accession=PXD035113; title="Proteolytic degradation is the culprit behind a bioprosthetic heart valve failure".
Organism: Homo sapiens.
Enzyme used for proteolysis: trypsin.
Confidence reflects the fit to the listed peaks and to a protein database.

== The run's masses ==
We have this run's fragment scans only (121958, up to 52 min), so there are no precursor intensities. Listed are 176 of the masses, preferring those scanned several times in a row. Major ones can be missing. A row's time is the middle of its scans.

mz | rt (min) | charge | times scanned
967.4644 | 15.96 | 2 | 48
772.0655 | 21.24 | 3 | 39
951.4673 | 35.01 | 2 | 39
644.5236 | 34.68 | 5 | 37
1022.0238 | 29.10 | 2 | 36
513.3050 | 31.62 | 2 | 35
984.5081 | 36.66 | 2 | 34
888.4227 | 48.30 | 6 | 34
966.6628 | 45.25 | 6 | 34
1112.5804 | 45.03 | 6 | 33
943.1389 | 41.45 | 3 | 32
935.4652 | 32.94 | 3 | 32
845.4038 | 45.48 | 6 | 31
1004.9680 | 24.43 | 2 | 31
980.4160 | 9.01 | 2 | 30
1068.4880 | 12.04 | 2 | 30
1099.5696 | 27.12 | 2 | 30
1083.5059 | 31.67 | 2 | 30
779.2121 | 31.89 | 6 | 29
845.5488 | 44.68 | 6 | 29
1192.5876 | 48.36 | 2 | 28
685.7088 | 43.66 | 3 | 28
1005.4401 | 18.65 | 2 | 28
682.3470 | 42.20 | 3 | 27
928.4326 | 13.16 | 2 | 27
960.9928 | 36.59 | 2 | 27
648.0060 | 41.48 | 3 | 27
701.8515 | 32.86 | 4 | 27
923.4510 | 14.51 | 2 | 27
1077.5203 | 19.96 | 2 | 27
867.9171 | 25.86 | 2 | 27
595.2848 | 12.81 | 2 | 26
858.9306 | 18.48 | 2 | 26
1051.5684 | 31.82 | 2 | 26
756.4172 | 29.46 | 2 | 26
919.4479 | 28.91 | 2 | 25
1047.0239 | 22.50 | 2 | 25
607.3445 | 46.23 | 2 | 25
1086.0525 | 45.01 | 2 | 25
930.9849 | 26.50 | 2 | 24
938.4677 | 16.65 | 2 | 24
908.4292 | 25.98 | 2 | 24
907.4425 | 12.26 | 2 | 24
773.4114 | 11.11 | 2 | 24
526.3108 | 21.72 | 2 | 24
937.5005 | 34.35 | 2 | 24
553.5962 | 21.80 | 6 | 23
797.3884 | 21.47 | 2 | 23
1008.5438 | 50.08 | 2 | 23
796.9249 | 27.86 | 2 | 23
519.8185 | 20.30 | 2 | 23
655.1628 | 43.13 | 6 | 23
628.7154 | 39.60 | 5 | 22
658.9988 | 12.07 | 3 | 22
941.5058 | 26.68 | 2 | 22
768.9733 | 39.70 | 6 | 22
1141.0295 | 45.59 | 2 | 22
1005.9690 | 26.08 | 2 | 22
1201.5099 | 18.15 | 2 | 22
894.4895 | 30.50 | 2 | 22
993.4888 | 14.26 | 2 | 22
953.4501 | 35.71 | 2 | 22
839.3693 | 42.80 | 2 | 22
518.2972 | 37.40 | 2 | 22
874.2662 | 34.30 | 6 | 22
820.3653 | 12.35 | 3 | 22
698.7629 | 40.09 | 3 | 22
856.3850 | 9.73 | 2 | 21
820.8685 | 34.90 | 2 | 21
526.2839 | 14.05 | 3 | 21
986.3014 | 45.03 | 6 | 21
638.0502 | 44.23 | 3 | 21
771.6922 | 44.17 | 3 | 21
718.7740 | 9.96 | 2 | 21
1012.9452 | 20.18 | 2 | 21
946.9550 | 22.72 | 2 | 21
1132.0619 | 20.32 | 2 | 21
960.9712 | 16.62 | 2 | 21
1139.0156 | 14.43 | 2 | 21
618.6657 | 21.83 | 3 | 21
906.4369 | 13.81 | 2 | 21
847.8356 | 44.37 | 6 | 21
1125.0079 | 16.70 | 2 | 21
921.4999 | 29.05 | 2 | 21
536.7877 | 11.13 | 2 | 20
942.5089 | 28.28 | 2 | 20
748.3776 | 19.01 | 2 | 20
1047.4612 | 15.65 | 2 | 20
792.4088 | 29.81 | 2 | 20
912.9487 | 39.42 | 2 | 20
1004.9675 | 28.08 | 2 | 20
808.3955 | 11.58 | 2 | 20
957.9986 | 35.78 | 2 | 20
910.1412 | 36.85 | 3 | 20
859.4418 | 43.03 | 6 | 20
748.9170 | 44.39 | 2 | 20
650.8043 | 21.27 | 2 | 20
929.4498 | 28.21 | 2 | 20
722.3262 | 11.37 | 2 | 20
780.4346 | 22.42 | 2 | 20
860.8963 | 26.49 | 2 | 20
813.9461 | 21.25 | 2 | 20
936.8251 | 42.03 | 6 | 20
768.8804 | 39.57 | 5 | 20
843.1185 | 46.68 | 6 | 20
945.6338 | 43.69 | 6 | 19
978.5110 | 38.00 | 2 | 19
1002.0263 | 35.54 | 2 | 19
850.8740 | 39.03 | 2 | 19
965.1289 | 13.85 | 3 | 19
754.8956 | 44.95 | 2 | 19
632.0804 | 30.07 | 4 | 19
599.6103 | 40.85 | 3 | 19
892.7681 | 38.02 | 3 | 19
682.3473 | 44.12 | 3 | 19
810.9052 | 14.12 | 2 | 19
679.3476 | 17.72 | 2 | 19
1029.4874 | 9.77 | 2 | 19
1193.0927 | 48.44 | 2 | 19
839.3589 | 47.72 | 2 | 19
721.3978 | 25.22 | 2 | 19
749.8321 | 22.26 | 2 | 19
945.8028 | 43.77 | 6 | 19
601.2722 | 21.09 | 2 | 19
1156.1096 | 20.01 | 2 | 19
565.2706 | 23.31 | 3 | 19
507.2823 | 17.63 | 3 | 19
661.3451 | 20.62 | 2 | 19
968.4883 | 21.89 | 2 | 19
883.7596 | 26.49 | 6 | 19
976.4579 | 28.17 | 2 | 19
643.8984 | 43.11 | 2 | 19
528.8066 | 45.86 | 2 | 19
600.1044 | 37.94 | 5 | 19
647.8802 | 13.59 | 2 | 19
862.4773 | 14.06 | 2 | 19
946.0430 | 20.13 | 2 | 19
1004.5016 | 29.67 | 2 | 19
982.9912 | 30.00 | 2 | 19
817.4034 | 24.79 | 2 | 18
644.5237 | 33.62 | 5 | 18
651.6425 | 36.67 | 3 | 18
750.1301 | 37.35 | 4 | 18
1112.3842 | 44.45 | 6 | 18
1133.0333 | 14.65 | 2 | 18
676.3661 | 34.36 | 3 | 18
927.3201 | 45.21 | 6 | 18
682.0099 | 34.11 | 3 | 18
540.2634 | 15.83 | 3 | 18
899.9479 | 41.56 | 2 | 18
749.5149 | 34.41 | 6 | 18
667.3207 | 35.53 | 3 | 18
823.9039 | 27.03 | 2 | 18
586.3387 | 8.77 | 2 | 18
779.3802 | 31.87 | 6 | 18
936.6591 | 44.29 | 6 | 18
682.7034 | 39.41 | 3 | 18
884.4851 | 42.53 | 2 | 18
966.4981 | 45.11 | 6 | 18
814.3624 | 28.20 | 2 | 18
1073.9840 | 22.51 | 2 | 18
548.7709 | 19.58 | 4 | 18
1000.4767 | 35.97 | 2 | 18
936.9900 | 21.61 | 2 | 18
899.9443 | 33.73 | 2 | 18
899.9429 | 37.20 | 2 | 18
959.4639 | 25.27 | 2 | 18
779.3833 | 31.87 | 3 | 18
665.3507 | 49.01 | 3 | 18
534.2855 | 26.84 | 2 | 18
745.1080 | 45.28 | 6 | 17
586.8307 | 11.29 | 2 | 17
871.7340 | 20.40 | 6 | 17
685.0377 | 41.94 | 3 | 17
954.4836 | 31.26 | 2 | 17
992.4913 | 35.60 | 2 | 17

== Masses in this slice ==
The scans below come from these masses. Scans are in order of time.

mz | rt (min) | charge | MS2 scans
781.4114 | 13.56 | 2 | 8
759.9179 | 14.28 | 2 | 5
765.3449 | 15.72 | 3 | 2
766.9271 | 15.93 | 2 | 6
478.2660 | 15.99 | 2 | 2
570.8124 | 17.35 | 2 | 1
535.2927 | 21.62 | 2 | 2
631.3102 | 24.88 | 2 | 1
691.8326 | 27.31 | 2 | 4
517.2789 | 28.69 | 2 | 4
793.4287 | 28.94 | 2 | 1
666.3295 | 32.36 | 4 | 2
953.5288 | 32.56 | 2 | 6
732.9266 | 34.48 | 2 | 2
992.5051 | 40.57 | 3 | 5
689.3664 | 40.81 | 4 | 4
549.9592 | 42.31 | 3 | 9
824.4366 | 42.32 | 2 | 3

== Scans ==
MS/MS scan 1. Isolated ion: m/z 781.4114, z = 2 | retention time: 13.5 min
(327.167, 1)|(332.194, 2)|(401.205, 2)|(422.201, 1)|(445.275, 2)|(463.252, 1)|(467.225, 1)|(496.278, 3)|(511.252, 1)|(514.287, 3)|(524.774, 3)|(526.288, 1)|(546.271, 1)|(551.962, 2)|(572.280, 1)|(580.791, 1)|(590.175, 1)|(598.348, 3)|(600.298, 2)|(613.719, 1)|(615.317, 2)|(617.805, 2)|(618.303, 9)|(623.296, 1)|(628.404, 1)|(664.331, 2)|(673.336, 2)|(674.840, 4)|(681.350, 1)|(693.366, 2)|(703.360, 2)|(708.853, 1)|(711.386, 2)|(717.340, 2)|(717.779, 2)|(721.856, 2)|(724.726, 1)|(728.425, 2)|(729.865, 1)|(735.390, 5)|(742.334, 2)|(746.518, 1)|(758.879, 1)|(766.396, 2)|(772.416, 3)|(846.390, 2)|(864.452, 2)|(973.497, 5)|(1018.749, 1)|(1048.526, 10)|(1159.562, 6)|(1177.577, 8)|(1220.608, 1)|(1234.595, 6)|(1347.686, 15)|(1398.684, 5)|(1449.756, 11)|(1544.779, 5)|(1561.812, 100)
Plausible peptides:
  LTIGEGQQHH(ox)LGGAK | 35%
  LTIGEGQQH(ox)HLGGAK | 35%
The fragments leave the site open.
Peak identities (top candidate): 332.194 = y4 | 445.275 = y5 | 735.390 = y7 | 1048.526 = y10 | 524.774 = y10(2+) | 1177.577 = y11 | 1234.595 = y12 | 617.805 = y12(2+) | 1347.686 = y13 | 514.287 = b5 | 1159.562 = y11-H2O | 496.278 = b5-H2O | 681.350 = b7-H2O | 664.331 = b13-NH3(2+) | 1398.684 = b14-NH3 | 772.416 = p-H2O(2+) | 1561.812 = p | 401.205 = internal-TIGE

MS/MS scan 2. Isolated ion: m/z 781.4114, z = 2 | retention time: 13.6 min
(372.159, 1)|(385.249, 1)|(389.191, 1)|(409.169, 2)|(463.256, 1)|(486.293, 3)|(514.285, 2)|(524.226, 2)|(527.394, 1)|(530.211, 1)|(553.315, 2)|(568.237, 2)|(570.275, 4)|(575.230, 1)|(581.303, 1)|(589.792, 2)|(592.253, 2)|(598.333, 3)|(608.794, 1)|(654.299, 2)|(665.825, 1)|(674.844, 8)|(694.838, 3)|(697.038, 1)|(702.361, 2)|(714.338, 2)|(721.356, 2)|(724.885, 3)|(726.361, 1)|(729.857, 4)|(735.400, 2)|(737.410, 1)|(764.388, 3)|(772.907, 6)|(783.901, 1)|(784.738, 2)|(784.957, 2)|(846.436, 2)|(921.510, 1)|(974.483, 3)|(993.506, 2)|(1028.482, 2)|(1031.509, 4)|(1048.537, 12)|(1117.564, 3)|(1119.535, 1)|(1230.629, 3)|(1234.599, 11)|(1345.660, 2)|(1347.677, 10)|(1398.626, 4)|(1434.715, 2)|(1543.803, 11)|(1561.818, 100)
Plausible peptides:
  LTIGEGQQHH(ox)LGGAK | 70%
Peak identities: 598.333 = y6 | 735.400 = y7 | 1048.537 = y10 | 1234.599 = y12 | 1347.677 = y13 | 385.249 = b4 | 514.285 = b5 | 1117.564 = b10 | 1230.629 = b11 | 581.303 = y6-NH3 | 846.436 = y8-NH3 | 974.483 = y9-NH3 | 1031.509 = y10-NH3 | 608.794 = y12-H2O(2+) | 665.825 = y13-NH3(2+) | 486.293 = a5 | 772.907 = p-NH3(2+) | 1561.818 = p

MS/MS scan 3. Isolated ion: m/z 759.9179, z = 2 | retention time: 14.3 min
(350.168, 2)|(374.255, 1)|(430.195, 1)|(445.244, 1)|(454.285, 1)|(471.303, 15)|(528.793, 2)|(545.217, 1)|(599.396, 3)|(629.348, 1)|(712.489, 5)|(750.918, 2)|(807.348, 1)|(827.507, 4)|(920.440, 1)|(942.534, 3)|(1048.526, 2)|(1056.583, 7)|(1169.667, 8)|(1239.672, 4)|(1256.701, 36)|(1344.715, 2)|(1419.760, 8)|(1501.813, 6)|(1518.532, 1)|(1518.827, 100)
Plausible peptides:
  VYSLNDDLKPAKR | 99%
Peak identities: 374.255 = y3 | 471.303 = y4 | 599.396 = y5 | 712.489 = y6 | 827.507 = y7 | 942.534 = y8 | 1056.583 = y9 | 528.793 = y9(2+) | 1169.667 = y10 | 1256.701 = y11 | 1419.760 = y12 | 350.168 = b3 | 807.348 = b7 | 920.440 = b8 | 1048.526 = b9 | 1344.715 = b12 | 454.285 = y4-NH3 | 1239.672 = y11-NH3 | 445.244 = b4-H2O | 750.918 = p-H2O(2+) | 1518.827 = p | 430.195 = internal-SLND

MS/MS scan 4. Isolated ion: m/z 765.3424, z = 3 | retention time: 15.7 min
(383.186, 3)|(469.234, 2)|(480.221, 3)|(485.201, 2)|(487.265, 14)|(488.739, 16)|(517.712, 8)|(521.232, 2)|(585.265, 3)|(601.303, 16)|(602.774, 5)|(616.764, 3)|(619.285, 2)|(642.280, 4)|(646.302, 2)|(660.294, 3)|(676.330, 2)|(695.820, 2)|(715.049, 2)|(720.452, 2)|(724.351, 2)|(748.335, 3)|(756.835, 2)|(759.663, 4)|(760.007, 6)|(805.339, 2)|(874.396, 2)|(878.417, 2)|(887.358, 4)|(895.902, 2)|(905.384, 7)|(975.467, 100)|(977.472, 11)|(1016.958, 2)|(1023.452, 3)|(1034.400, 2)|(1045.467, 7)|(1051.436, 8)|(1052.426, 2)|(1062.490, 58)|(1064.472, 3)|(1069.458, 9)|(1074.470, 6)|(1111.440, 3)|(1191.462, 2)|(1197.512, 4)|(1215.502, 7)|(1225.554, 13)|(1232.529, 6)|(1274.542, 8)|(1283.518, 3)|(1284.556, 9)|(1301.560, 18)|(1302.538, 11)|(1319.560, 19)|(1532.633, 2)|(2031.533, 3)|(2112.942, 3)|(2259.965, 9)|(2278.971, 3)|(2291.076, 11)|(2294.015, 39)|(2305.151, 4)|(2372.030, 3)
Plausible peptides:
  FNKNN(deam)EGTYYSPNYNPQSR | 55%
  FNKN(deam)NEGTYYSPNYNPQSR | 40%
  FN(deam)KNNEGTYYSPNYNPQSR | 5%
The fragments leave the site open.
Peak identities (top candidate): 487.265 = y4 | 601.303 = y5 | 878.417 = y7 | 975.467 = y8 | 1062.490 = y9 | 1225.554 = y10 | 895.902 = y15(2+) | 1016.958 = y17(2+) | 619.285 = b5 | 748.335 = b6 | 805.339 = b7 | 1069.458 = b9 | 1232.529 = b10 | 616.764 = b10(2+) | 1319.560 = b11 | 1045.467 = y9-NH3 | 887.358 = y15-NH3(2+) | 1051.436 = b9-H2O | 1052.426 = b9-NH3 | 1215.502 = b10-NH3 | 1301.560 = b11-H2O | 1302.538 = b11-NH3 | 756.835 = b13-H2O(2+) | 759.663 = p-NH3(3+) | 2294.015 = p | 485.201 = internal-GTYY

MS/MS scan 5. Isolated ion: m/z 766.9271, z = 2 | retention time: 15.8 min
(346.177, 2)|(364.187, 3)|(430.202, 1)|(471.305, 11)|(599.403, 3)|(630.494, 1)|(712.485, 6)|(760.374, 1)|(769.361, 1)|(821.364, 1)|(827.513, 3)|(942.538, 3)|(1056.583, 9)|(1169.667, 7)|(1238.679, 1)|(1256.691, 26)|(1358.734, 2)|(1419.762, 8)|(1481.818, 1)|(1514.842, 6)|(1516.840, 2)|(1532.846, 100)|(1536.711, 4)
Plausible peptides: unassigned

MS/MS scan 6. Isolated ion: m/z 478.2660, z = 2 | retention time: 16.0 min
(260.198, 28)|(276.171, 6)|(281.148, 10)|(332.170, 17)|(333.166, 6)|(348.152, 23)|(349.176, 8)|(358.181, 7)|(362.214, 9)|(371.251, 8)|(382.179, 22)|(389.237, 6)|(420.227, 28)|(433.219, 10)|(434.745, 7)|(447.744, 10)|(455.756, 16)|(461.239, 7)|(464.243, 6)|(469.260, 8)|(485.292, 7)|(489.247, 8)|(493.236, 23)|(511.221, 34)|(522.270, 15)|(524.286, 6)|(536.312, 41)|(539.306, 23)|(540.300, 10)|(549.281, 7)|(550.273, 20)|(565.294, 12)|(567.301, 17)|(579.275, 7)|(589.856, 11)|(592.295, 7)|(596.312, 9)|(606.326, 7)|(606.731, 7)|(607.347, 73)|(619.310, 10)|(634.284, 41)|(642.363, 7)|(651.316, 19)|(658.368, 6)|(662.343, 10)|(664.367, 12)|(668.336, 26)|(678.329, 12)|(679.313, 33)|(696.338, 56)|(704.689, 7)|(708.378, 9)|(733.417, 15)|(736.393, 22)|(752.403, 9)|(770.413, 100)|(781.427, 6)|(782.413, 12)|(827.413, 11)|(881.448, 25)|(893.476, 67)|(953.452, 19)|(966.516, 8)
Plausible peptides:
  (cam)-KYAFELK | 75%
  K(cam)YAFELK | 15%
The fragments leave the site open.
Peak identities (top candidate): 260.198 = y2 | 389.237 = y3 | 536.312 = y4 | 607.347 = y5 | 770.413 = y6 | 420.227 = b3 | 567.301 = b4 | 696.338 = b5 | 752.403 = y6-H2O | 549.281 = b4-H2O | 550.273 = b4-NH3 | 678.329 = b5-H2O | 679.313 = b5-NH3 | 469.260 = p-H2O(2+) | 382.179 = internal-YAF | 461.239 = internal-AFEL | 511.221 = internal-YAFE

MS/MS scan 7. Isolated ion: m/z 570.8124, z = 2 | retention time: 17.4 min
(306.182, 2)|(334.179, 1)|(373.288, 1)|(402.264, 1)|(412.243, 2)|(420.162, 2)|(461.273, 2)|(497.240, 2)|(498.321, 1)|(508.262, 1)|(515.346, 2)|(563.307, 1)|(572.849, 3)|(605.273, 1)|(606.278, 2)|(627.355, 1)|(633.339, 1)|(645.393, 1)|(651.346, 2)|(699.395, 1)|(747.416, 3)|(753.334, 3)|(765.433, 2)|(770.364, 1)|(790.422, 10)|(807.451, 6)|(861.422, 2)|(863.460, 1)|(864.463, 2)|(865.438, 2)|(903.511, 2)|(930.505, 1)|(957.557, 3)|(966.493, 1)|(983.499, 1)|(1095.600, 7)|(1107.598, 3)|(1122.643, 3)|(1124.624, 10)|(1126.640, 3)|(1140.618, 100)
Plausible peptides:
  (cam)-YLYEIARR | 40%
Peak identities: 402.264 = y3 | 515.346 = y4 | 807.451 = y6 | 334.179 = b2 | 497.240 = b3 | 966.493 = b7 | 498.321 = y4-NH3 | 627.355 = y5-NH3 | 790.422 = y6-NH3 | 903.511 = y7-NH3 | 306.182 = a2 | 1140.618 = p

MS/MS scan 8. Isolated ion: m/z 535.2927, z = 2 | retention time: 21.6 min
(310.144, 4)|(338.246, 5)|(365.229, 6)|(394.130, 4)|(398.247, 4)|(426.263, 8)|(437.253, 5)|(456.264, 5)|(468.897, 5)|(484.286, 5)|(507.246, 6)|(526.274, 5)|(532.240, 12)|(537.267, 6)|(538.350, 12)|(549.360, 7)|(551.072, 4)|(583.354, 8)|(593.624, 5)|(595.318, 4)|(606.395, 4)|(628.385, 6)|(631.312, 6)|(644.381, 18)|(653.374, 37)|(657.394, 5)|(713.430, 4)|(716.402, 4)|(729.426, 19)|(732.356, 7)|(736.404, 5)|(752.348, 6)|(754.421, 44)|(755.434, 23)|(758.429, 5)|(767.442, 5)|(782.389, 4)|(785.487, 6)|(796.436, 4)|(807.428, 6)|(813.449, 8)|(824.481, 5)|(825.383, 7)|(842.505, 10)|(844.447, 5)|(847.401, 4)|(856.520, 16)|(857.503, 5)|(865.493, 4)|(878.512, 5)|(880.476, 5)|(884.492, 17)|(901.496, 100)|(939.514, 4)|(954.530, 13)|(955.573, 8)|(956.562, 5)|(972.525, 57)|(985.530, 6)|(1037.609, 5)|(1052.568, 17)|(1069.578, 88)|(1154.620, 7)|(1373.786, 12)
Plausible peptides:
  PAFTDLHLR | 99%
Peak identities: 538.350 = y4 | 653.374 = y5 | 754.421 = y6 | 901.496 = y7 | 972.525 = y8 | 532.240 = b5 | 782.389 = b7 | 736.404 = y6-H2O | 954.530 = y8-H2O | 1069.578 = p

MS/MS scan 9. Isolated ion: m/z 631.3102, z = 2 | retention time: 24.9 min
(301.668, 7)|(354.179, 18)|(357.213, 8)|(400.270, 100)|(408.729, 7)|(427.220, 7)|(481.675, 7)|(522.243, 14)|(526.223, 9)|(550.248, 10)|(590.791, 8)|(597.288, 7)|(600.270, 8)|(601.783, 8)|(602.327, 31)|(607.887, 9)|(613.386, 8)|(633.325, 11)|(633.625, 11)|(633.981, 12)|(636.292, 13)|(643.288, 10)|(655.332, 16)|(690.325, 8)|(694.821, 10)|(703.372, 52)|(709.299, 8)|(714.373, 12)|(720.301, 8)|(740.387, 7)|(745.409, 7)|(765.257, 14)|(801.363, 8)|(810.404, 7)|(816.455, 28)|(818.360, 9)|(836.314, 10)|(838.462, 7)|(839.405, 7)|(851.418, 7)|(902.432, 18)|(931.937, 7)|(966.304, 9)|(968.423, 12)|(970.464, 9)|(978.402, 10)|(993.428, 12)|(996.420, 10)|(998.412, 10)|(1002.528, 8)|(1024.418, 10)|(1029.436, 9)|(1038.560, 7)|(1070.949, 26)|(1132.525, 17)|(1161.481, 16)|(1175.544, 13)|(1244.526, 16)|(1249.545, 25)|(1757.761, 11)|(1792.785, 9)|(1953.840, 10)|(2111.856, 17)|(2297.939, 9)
Plausible peptides: unidentified

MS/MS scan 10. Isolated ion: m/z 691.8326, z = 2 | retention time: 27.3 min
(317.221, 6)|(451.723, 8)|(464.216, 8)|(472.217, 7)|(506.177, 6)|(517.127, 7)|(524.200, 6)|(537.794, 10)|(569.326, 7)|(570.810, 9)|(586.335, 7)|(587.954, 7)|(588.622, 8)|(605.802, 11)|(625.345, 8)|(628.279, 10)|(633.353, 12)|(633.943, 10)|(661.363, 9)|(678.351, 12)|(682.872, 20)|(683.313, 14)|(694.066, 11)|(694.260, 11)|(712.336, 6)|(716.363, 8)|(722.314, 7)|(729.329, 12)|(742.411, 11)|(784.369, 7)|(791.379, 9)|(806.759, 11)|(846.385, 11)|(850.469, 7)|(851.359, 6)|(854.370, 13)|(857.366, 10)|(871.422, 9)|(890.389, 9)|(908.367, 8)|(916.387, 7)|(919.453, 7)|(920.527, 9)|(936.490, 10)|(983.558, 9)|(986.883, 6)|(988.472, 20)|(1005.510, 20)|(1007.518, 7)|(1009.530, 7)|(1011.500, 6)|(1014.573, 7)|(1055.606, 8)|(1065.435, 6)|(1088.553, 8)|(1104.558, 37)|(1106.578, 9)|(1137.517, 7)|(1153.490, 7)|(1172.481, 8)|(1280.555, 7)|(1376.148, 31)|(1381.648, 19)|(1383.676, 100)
Plausible peptides:
  DYVS(-h2o)QFEGSALGK | 90%
Peak identities: 317.221 = y3 | 661.363 = y7 | 936.490 = y9 | 1005.510 = y10 | 1104.558 = y11 | 722.314 = b6 | 851.359 = b7 | 908.367 = b8 | 791.379 = y8-NH3 | 919.453 = y9-NH3 | 988.472 = y10-NH3 | 890.389 = b8-H2O | 683.313 = p-NH3(2+)

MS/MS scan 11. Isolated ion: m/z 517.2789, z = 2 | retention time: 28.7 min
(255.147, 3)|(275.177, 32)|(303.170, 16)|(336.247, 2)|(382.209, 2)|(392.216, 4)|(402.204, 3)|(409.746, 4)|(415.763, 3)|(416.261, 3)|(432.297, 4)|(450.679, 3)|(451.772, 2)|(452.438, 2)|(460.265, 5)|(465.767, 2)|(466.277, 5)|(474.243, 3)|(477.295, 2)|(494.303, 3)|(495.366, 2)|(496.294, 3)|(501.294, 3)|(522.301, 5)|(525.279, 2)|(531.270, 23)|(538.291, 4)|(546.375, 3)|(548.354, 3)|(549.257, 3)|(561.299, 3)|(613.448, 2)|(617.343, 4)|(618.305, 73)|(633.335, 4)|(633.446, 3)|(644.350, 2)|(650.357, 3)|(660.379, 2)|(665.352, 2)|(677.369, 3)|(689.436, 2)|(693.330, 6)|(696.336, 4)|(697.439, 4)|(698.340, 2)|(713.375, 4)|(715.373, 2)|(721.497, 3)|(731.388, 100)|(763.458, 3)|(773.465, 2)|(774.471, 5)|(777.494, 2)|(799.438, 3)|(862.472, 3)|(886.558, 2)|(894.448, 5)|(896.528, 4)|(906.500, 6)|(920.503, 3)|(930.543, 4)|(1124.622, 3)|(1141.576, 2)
Plausible peptides:
  SVRMGSIQR | 25%
Peak identities: 416.261 = y3 | 474.243 = b4 | 531.270 = b5 | 618.305 = b6 | 731.388 = b7 | 713.375 = b7-H2O

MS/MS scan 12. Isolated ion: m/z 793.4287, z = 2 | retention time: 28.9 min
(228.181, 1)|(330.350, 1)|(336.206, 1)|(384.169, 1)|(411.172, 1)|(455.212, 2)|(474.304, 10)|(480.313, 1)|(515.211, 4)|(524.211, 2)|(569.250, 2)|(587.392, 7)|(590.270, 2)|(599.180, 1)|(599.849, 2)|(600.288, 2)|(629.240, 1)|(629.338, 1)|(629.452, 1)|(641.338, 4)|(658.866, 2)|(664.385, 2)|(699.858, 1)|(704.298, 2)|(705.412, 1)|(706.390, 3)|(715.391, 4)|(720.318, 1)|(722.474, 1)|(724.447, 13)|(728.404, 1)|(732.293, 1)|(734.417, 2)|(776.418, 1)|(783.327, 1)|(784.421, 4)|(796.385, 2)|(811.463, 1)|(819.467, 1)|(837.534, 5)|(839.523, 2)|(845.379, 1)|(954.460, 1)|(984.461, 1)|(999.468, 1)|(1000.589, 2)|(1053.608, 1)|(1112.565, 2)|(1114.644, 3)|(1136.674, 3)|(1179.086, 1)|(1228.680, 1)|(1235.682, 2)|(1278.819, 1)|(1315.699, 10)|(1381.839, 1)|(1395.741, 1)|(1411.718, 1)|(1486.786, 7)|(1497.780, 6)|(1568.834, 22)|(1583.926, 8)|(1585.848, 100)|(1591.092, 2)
Plausible peptides:
  VGNSNNYLHLSVLR | 99%
Peak identities: 474.304 = y4 | 587.392 = y5 | 724.447 = y6 | 837.534 = y7 | 1000.589 = y8 | 1114.644 = y9 | 1228.680 = y10 | 1315.699 = y11 | 715.391 = y12(2+) | 1486.786 = y13 | 999.468 = b9 | 1112.565 = b10 | 600.288 = b11(2+) | 1411.718 = b13 | 732.293 = b7-NH3 | 845.379 = b8-NH3 | 784.421 = p-H2O(2+) | 1585.848 = p

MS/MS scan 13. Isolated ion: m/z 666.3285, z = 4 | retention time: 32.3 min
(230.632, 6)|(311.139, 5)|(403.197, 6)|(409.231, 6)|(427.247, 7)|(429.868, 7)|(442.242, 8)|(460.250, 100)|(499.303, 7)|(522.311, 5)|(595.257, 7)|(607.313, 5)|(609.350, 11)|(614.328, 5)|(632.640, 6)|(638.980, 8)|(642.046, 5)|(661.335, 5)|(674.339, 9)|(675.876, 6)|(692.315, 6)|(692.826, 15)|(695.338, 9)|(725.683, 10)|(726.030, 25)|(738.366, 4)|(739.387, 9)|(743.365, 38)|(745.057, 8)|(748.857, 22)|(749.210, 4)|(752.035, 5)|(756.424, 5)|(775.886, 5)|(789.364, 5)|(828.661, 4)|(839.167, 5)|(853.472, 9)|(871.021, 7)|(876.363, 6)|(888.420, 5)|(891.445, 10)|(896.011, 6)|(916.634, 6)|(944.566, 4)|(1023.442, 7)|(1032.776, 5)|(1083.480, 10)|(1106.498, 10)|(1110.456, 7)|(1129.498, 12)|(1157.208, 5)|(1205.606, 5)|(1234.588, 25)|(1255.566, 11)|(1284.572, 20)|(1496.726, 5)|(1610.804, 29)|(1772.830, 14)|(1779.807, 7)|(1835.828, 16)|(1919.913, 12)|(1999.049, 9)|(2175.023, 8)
Plausible peptides:
  YVSHFETEGPHVLLYFDS(-h2o)VPTSR | 20%
  YVSHFETEGPHVLLYFD(-h2o)SVPTSR | 15%
The fragments leave the site open.
Peak identities (top candidate): 460.250 = y4 | 230.632 = y4(2+) | 743.365 = y7 | 726.030 = y19(3+) | 1284.572 = b11 | 692.315 = b12(2+) | 1496.726 = b13 | 748.857 = b13(2+) | 1772.830 = b15 | 1919.913 = b16 | 442.242 = y4-H2O | 891.445 = y16-NH3(2+) | 1129.498 = b10-H2O | 311.139 = internal-YF

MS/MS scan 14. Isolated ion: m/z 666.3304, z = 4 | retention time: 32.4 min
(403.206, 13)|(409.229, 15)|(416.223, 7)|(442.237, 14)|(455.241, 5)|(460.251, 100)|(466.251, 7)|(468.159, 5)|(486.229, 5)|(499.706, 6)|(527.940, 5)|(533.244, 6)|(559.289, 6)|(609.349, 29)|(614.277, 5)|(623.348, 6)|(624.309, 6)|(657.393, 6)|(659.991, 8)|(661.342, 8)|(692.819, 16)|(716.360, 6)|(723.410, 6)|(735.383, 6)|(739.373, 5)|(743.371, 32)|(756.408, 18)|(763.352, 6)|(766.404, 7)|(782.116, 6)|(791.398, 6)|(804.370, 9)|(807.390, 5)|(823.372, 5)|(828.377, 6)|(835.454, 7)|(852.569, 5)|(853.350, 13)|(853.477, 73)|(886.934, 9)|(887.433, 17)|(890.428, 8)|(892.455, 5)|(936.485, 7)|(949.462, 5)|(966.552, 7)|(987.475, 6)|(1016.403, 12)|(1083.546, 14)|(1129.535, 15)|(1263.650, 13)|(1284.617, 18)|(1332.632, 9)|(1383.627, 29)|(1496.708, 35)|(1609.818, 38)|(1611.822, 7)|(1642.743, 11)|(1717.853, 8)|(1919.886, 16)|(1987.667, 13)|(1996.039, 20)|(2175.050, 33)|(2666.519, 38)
Plausible peptides:
  YVSHFETEGPHVLLYFDS(-h2o)VPTSR | 20%
  YVSHFETEGPHVLLYFD(-h2o)SVPTSR | 15%
The fragments leave the site open.
Peak identities (top candidate): 460.251 = y4 | 743.371 = y7 | 890.428 = y8 | 835.454 = y15(2+) | 763.352 = b6 | 1383.627 = b12 | 1496.708 = b13 | 1609.818 = b14 | 886.934 = b15(2+) | 442.237 = y4-H2O | 887.433 = b15(2+) isotope

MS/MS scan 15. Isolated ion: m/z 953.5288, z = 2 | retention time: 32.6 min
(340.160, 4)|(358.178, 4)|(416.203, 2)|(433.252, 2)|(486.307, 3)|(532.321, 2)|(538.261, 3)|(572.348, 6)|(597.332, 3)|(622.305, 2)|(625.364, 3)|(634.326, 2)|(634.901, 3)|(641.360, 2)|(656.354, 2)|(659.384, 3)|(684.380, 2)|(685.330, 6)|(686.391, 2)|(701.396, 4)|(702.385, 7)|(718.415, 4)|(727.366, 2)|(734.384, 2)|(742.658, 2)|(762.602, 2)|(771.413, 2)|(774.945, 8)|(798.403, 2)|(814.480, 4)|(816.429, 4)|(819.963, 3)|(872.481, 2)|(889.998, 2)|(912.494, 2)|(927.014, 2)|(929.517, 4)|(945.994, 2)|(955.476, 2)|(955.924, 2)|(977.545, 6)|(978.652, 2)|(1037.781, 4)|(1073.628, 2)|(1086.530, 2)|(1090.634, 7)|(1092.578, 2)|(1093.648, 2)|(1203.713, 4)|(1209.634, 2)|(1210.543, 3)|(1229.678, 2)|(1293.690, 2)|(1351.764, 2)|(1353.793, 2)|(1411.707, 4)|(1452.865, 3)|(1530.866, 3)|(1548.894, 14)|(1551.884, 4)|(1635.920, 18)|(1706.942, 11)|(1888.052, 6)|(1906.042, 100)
Plausible peptides:
  GAAASPTFLLYLSQNKPK | 99%
Peak identities: 486.307 = y4 | 701.396 = y6 | 814.480 = y7 | 977.545 = y8 | 1090.634 = y9 | 1203.713 = y10 | 1548.894 = y13 | 774.945 = y13(2+) | 1635.920 = y14 | 1706.942 = y15 | 358.178 = b5 | 816.429 = b9 | 929.517 = b10 | 1092.578 = b11 | 597.332 = y5-NH3 | 684.380 = y6-NH3 | 1530.866 = y13-H2O | 340.160 = b5-H2O | 538.261 = b7-H2O | 685.330 = b8-H2O | 1906.042 = p | 572.348 = internal-PTFLL

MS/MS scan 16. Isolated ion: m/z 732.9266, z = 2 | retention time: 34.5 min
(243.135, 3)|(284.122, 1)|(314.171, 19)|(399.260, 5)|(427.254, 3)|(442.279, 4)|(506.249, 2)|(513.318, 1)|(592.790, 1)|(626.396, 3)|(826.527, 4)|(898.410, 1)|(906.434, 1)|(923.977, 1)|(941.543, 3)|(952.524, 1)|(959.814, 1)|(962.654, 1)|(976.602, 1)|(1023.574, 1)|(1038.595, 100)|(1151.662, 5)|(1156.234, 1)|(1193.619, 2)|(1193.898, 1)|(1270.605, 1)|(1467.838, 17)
Plausible peptides:
  LEALPN(deam)SLLAPLGR | 98%
Peak identities: 442.279 = y4 | 513.318 = y5 | 626.396 = y6 | 826.527 = y8 | 941.543 = y9 | 1038.595 = y10 | 1151.662 = y11 | 243.135 = b2 | 314.171 = b3 | 427.254 = b4 | 952.524 = b9 | 1023.574 = b10 | 399.260 = a4

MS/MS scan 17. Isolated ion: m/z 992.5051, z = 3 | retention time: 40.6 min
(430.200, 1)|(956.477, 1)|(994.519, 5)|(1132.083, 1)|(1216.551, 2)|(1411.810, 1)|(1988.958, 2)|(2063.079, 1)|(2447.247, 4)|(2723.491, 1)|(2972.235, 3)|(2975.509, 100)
Plausible peptides:
  AEDLVGKSLYVSATVILHSGSDMVQAER | 60%
Peak identities: 1216.551 = y11 | 1132.083 = y21(2+) | 2975.509 = p

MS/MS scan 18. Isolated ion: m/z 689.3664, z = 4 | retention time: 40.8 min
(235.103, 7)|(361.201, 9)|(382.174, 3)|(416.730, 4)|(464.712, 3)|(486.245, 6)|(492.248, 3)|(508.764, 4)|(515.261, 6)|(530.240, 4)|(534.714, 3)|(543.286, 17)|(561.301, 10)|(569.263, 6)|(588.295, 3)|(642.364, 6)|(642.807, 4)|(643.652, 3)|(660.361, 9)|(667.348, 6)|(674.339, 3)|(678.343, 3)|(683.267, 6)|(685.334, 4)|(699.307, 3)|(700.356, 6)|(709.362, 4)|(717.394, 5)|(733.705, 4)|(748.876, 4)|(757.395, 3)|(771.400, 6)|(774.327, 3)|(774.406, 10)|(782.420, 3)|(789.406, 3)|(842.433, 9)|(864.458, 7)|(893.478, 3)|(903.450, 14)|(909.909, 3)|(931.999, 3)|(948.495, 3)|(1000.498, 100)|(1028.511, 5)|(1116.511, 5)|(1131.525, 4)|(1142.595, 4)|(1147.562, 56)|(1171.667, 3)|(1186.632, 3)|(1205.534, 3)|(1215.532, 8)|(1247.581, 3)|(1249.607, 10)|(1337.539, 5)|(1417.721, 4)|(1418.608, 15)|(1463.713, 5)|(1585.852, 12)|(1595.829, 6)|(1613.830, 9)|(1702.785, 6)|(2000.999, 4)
Plausible peptides:
  ERGPEEEHLGILGPVIWAEVGDT(-h2o)IR | 15%
  ERGPEEEHLGILGPVIWAEVGD(-h2o)TIR | 10%
  ERGPEEEHLGILGPVIWAE(-h2o)VGDTIR | 10%
The fragments leave the site open.
Peak identities (top candidate): 543.286 = y5 | 642.364 = y6 | 771.400 = y7 | 842.433 = y8 | 1028.511 = y9 | 569.263 = b5 | 1247.581 = b11 | 1417.721 = b13 | 709.362 = b13(2+) | 1613.830 = b15 | 660.361 = y12-H2O(2+) | 530.240 = b9-H2O(2+) | 1116.511 = b10-H2O | 700.356 = b13-H2O(2+) | 748.876 = b14-H2O(2+) | 1595.829 = b15-H2O | 948.495 = b17-NH3(2+)

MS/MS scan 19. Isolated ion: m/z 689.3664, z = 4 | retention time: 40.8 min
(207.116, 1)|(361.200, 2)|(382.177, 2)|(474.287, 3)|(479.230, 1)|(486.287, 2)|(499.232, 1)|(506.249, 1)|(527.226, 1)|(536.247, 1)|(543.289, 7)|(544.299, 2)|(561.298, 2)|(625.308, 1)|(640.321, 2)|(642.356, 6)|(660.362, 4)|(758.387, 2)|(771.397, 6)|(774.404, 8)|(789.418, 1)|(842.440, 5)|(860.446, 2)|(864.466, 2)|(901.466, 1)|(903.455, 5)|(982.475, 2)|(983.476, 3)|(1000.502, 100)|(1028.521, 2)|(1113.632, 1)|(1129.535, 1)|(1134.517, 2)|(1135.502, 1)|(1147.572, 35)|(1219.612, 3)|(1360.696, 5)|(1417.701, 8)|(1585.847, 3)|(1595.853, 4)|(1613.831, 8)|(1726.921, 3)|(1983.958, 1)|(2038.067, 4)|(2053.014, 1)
Plausible peptides: not identified

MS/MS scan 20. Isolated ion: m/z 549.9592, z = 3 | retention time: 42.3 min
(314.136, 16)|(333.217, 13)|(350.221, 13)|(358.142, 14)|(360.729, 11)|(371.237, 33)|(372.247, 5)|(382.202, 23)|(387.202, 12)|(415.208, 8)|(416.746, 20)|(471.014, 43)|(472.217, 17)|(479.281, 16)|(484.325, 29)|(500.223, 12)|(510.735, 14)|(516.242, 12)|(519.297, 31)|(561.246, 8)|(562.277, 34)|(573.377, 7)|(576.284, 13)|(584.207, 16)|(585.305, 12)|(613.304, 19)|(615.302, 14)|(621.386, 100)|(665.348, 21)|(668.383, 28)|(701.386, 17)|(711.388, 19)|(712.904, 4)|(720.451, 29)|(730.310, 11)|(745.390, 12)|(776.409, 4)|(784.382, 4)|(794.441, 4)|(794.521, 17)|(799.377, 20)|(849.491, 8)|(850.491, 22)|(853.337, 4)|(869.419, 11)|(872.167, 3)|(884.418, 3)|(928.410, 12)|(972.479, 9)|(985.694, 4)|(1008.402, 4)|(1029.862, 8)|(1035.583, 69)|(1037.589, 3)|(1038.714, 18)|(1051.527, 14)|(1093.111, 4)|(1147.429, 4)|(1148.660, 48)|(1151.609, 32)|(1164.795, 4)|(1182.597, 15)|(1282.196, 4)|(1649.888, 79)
Plausible peptides:
  PESWLWEVHLVPR | 99%
Peak identities: 371.237 = y3 | 484.325 = y4 | 621.386 = y5 | 720.451 = y6 | 360.729 = y6(2+) | 849.491 = y7 | 1035.583 = y8 | 1148.660 = y9 | 711.388 = y11(2+) | 314.136 = b3 | 500.223 = b4 | 613.304 = b5 | 799.377 = b6 | 928.410 = b7 | 472.217 = a4 | 585.305 = a5 | 350.221 = internal-VHL | 387.202 = internal-SWL | 516.242 = internal-ESWL

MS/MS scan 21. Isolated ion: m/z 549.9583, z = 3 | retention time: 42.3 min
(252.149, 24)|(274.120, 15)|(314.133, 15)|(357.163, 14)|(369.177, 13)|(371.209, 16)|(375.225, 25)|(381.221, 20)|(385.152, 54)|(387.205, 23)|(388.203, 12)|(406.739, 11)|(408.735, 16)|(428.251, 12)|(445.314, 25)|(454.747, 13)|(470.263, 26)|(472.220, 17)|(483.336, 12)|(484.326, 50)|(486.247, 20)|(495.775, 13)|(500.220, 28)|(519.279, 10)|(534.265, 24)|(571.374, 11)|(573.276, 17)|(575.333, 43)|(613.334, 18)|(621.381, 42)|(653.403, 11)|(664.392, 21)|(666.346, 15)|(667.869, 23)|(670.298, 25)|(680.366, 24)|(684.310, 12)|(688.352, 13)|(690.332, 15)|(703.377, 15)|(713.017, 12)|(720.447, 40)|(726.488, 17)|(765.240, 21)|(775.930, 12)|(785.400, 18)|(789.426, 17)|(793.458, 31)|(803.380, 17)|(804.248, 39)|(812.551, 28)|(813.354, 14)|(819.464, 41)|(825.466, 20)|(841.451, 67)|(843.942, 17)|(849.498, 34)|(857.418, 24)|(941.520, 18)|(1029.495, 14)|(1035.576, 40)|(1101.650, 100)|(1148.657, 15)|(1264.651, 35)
Same precursor as scan 20 and at about the same time. Recurring here: that scan's b3, b4, y4, y5, y6, y7, y8 and y9.
Plausible peptides:
  PESWLWEVHLVPR | 99%
Peak identities: 484.326 = y4 | 621.381 = y5 | 720.447 = y6 | 849.498 = y7 | 1035.576 = y8 | 1148.657 = y9 | 667.869 = y10(2+) | 314.133 = b3 | 500.220 = b4 | 472.220 = a4

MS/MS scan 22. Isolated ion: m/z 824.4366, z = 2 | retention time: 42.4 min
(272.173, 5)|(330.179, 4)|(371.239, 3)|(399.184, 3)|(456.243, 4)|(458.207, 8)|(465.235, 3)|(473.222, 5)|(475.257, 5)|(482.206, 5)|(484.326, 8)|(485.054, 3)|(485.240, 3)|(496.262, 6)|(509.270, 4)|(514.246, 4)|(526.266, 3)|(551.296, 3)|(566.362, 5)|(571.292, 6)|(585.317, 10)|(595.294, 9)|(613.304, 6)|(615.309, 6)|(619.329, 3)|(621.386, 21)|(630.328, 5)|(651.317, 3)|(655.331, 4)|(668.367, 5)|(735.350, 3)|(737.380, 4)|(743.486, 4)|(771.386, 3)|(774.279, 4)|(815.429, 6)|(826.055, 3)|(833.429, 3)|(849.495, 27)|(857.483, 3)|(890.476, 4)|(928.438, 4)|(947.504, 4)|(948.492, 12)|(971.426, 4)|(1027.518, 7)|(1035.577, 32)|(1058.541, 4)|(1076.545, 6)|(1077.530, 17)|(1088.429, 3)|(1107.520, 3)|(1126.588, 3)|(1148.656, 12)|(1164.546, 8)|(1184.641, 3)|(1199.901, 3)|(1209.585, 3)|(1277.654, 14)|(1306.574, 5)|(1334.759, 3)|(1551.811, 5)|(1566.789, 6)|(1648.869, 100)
The same neutral mass as scan 20, in a different charge state and at about the same time. The peaks in common include that scan's b5, y3, y4, y5, y7, y8 and y9.
Plausible peptides:
  PESWLWEVHLVPR | 99%
Peak identities: 272.173 = y2 | 371.239 = y3 | 484.326 = y4 | 621.386 = y5 | 849.495 = y7 | 1035.577 = y8 | 1148.656 = y9 | 1334.759 = y10 | 613.304 = b5 | 928.438 = b7 | 1164.546 = b9 | 1277.654 = b10 | 737.380 = b12(2+) | 482.206 = b4-H2O | 595.294 = b5-H2O | 815.429 = p-H2O(2+)

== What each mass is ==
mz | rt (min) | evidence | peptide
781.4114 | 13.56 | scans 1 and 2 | LTIGEGQQHH(ox)LGGAK (uncertain)
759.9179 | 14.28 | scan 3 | VYSLNDDLKPAKR
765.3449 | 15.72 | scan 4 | FNKNN(deam)EGTYYSPNYNPQSR (site uncertain)
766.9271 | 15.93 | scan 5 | no label
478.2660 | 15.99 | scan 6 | (cam)-KYAFELK (site uncertain)
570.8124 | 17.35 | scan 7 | (cam)-YLYEIARR (only a guess)
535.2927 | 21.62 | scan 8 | PAFTDLHLR
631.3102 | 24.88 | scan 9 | no label
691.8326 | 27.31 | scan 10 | DYVS(-h2o)QFEGSALGK
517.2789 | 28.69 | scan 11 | SVRMGSIQR (only a guess)
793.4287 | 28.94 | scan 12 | VGNSNNYLHLSVLR
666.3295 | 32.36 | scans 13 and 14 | YVSHFETEGPHVLLYFDS(-h2o)VPTSR (only a guess)
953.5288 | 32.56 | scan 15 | GAAASPTFLLYLSQNKPK
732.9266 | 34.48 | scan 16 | LEALPN(deam)SLLAPLGR
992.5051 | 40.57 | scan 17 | AEDLVGKSLYVSATVILHSGSDMVQAER (uncertain)
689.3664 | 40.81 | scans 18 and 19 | ERGPEEEHLGILGPVIWAEVGDT(-h2o)IR (only a guess)
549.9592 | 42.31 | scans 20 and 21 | PESWLWEVHLVPR
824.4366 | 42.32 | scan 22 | PESWLWEVHLVPR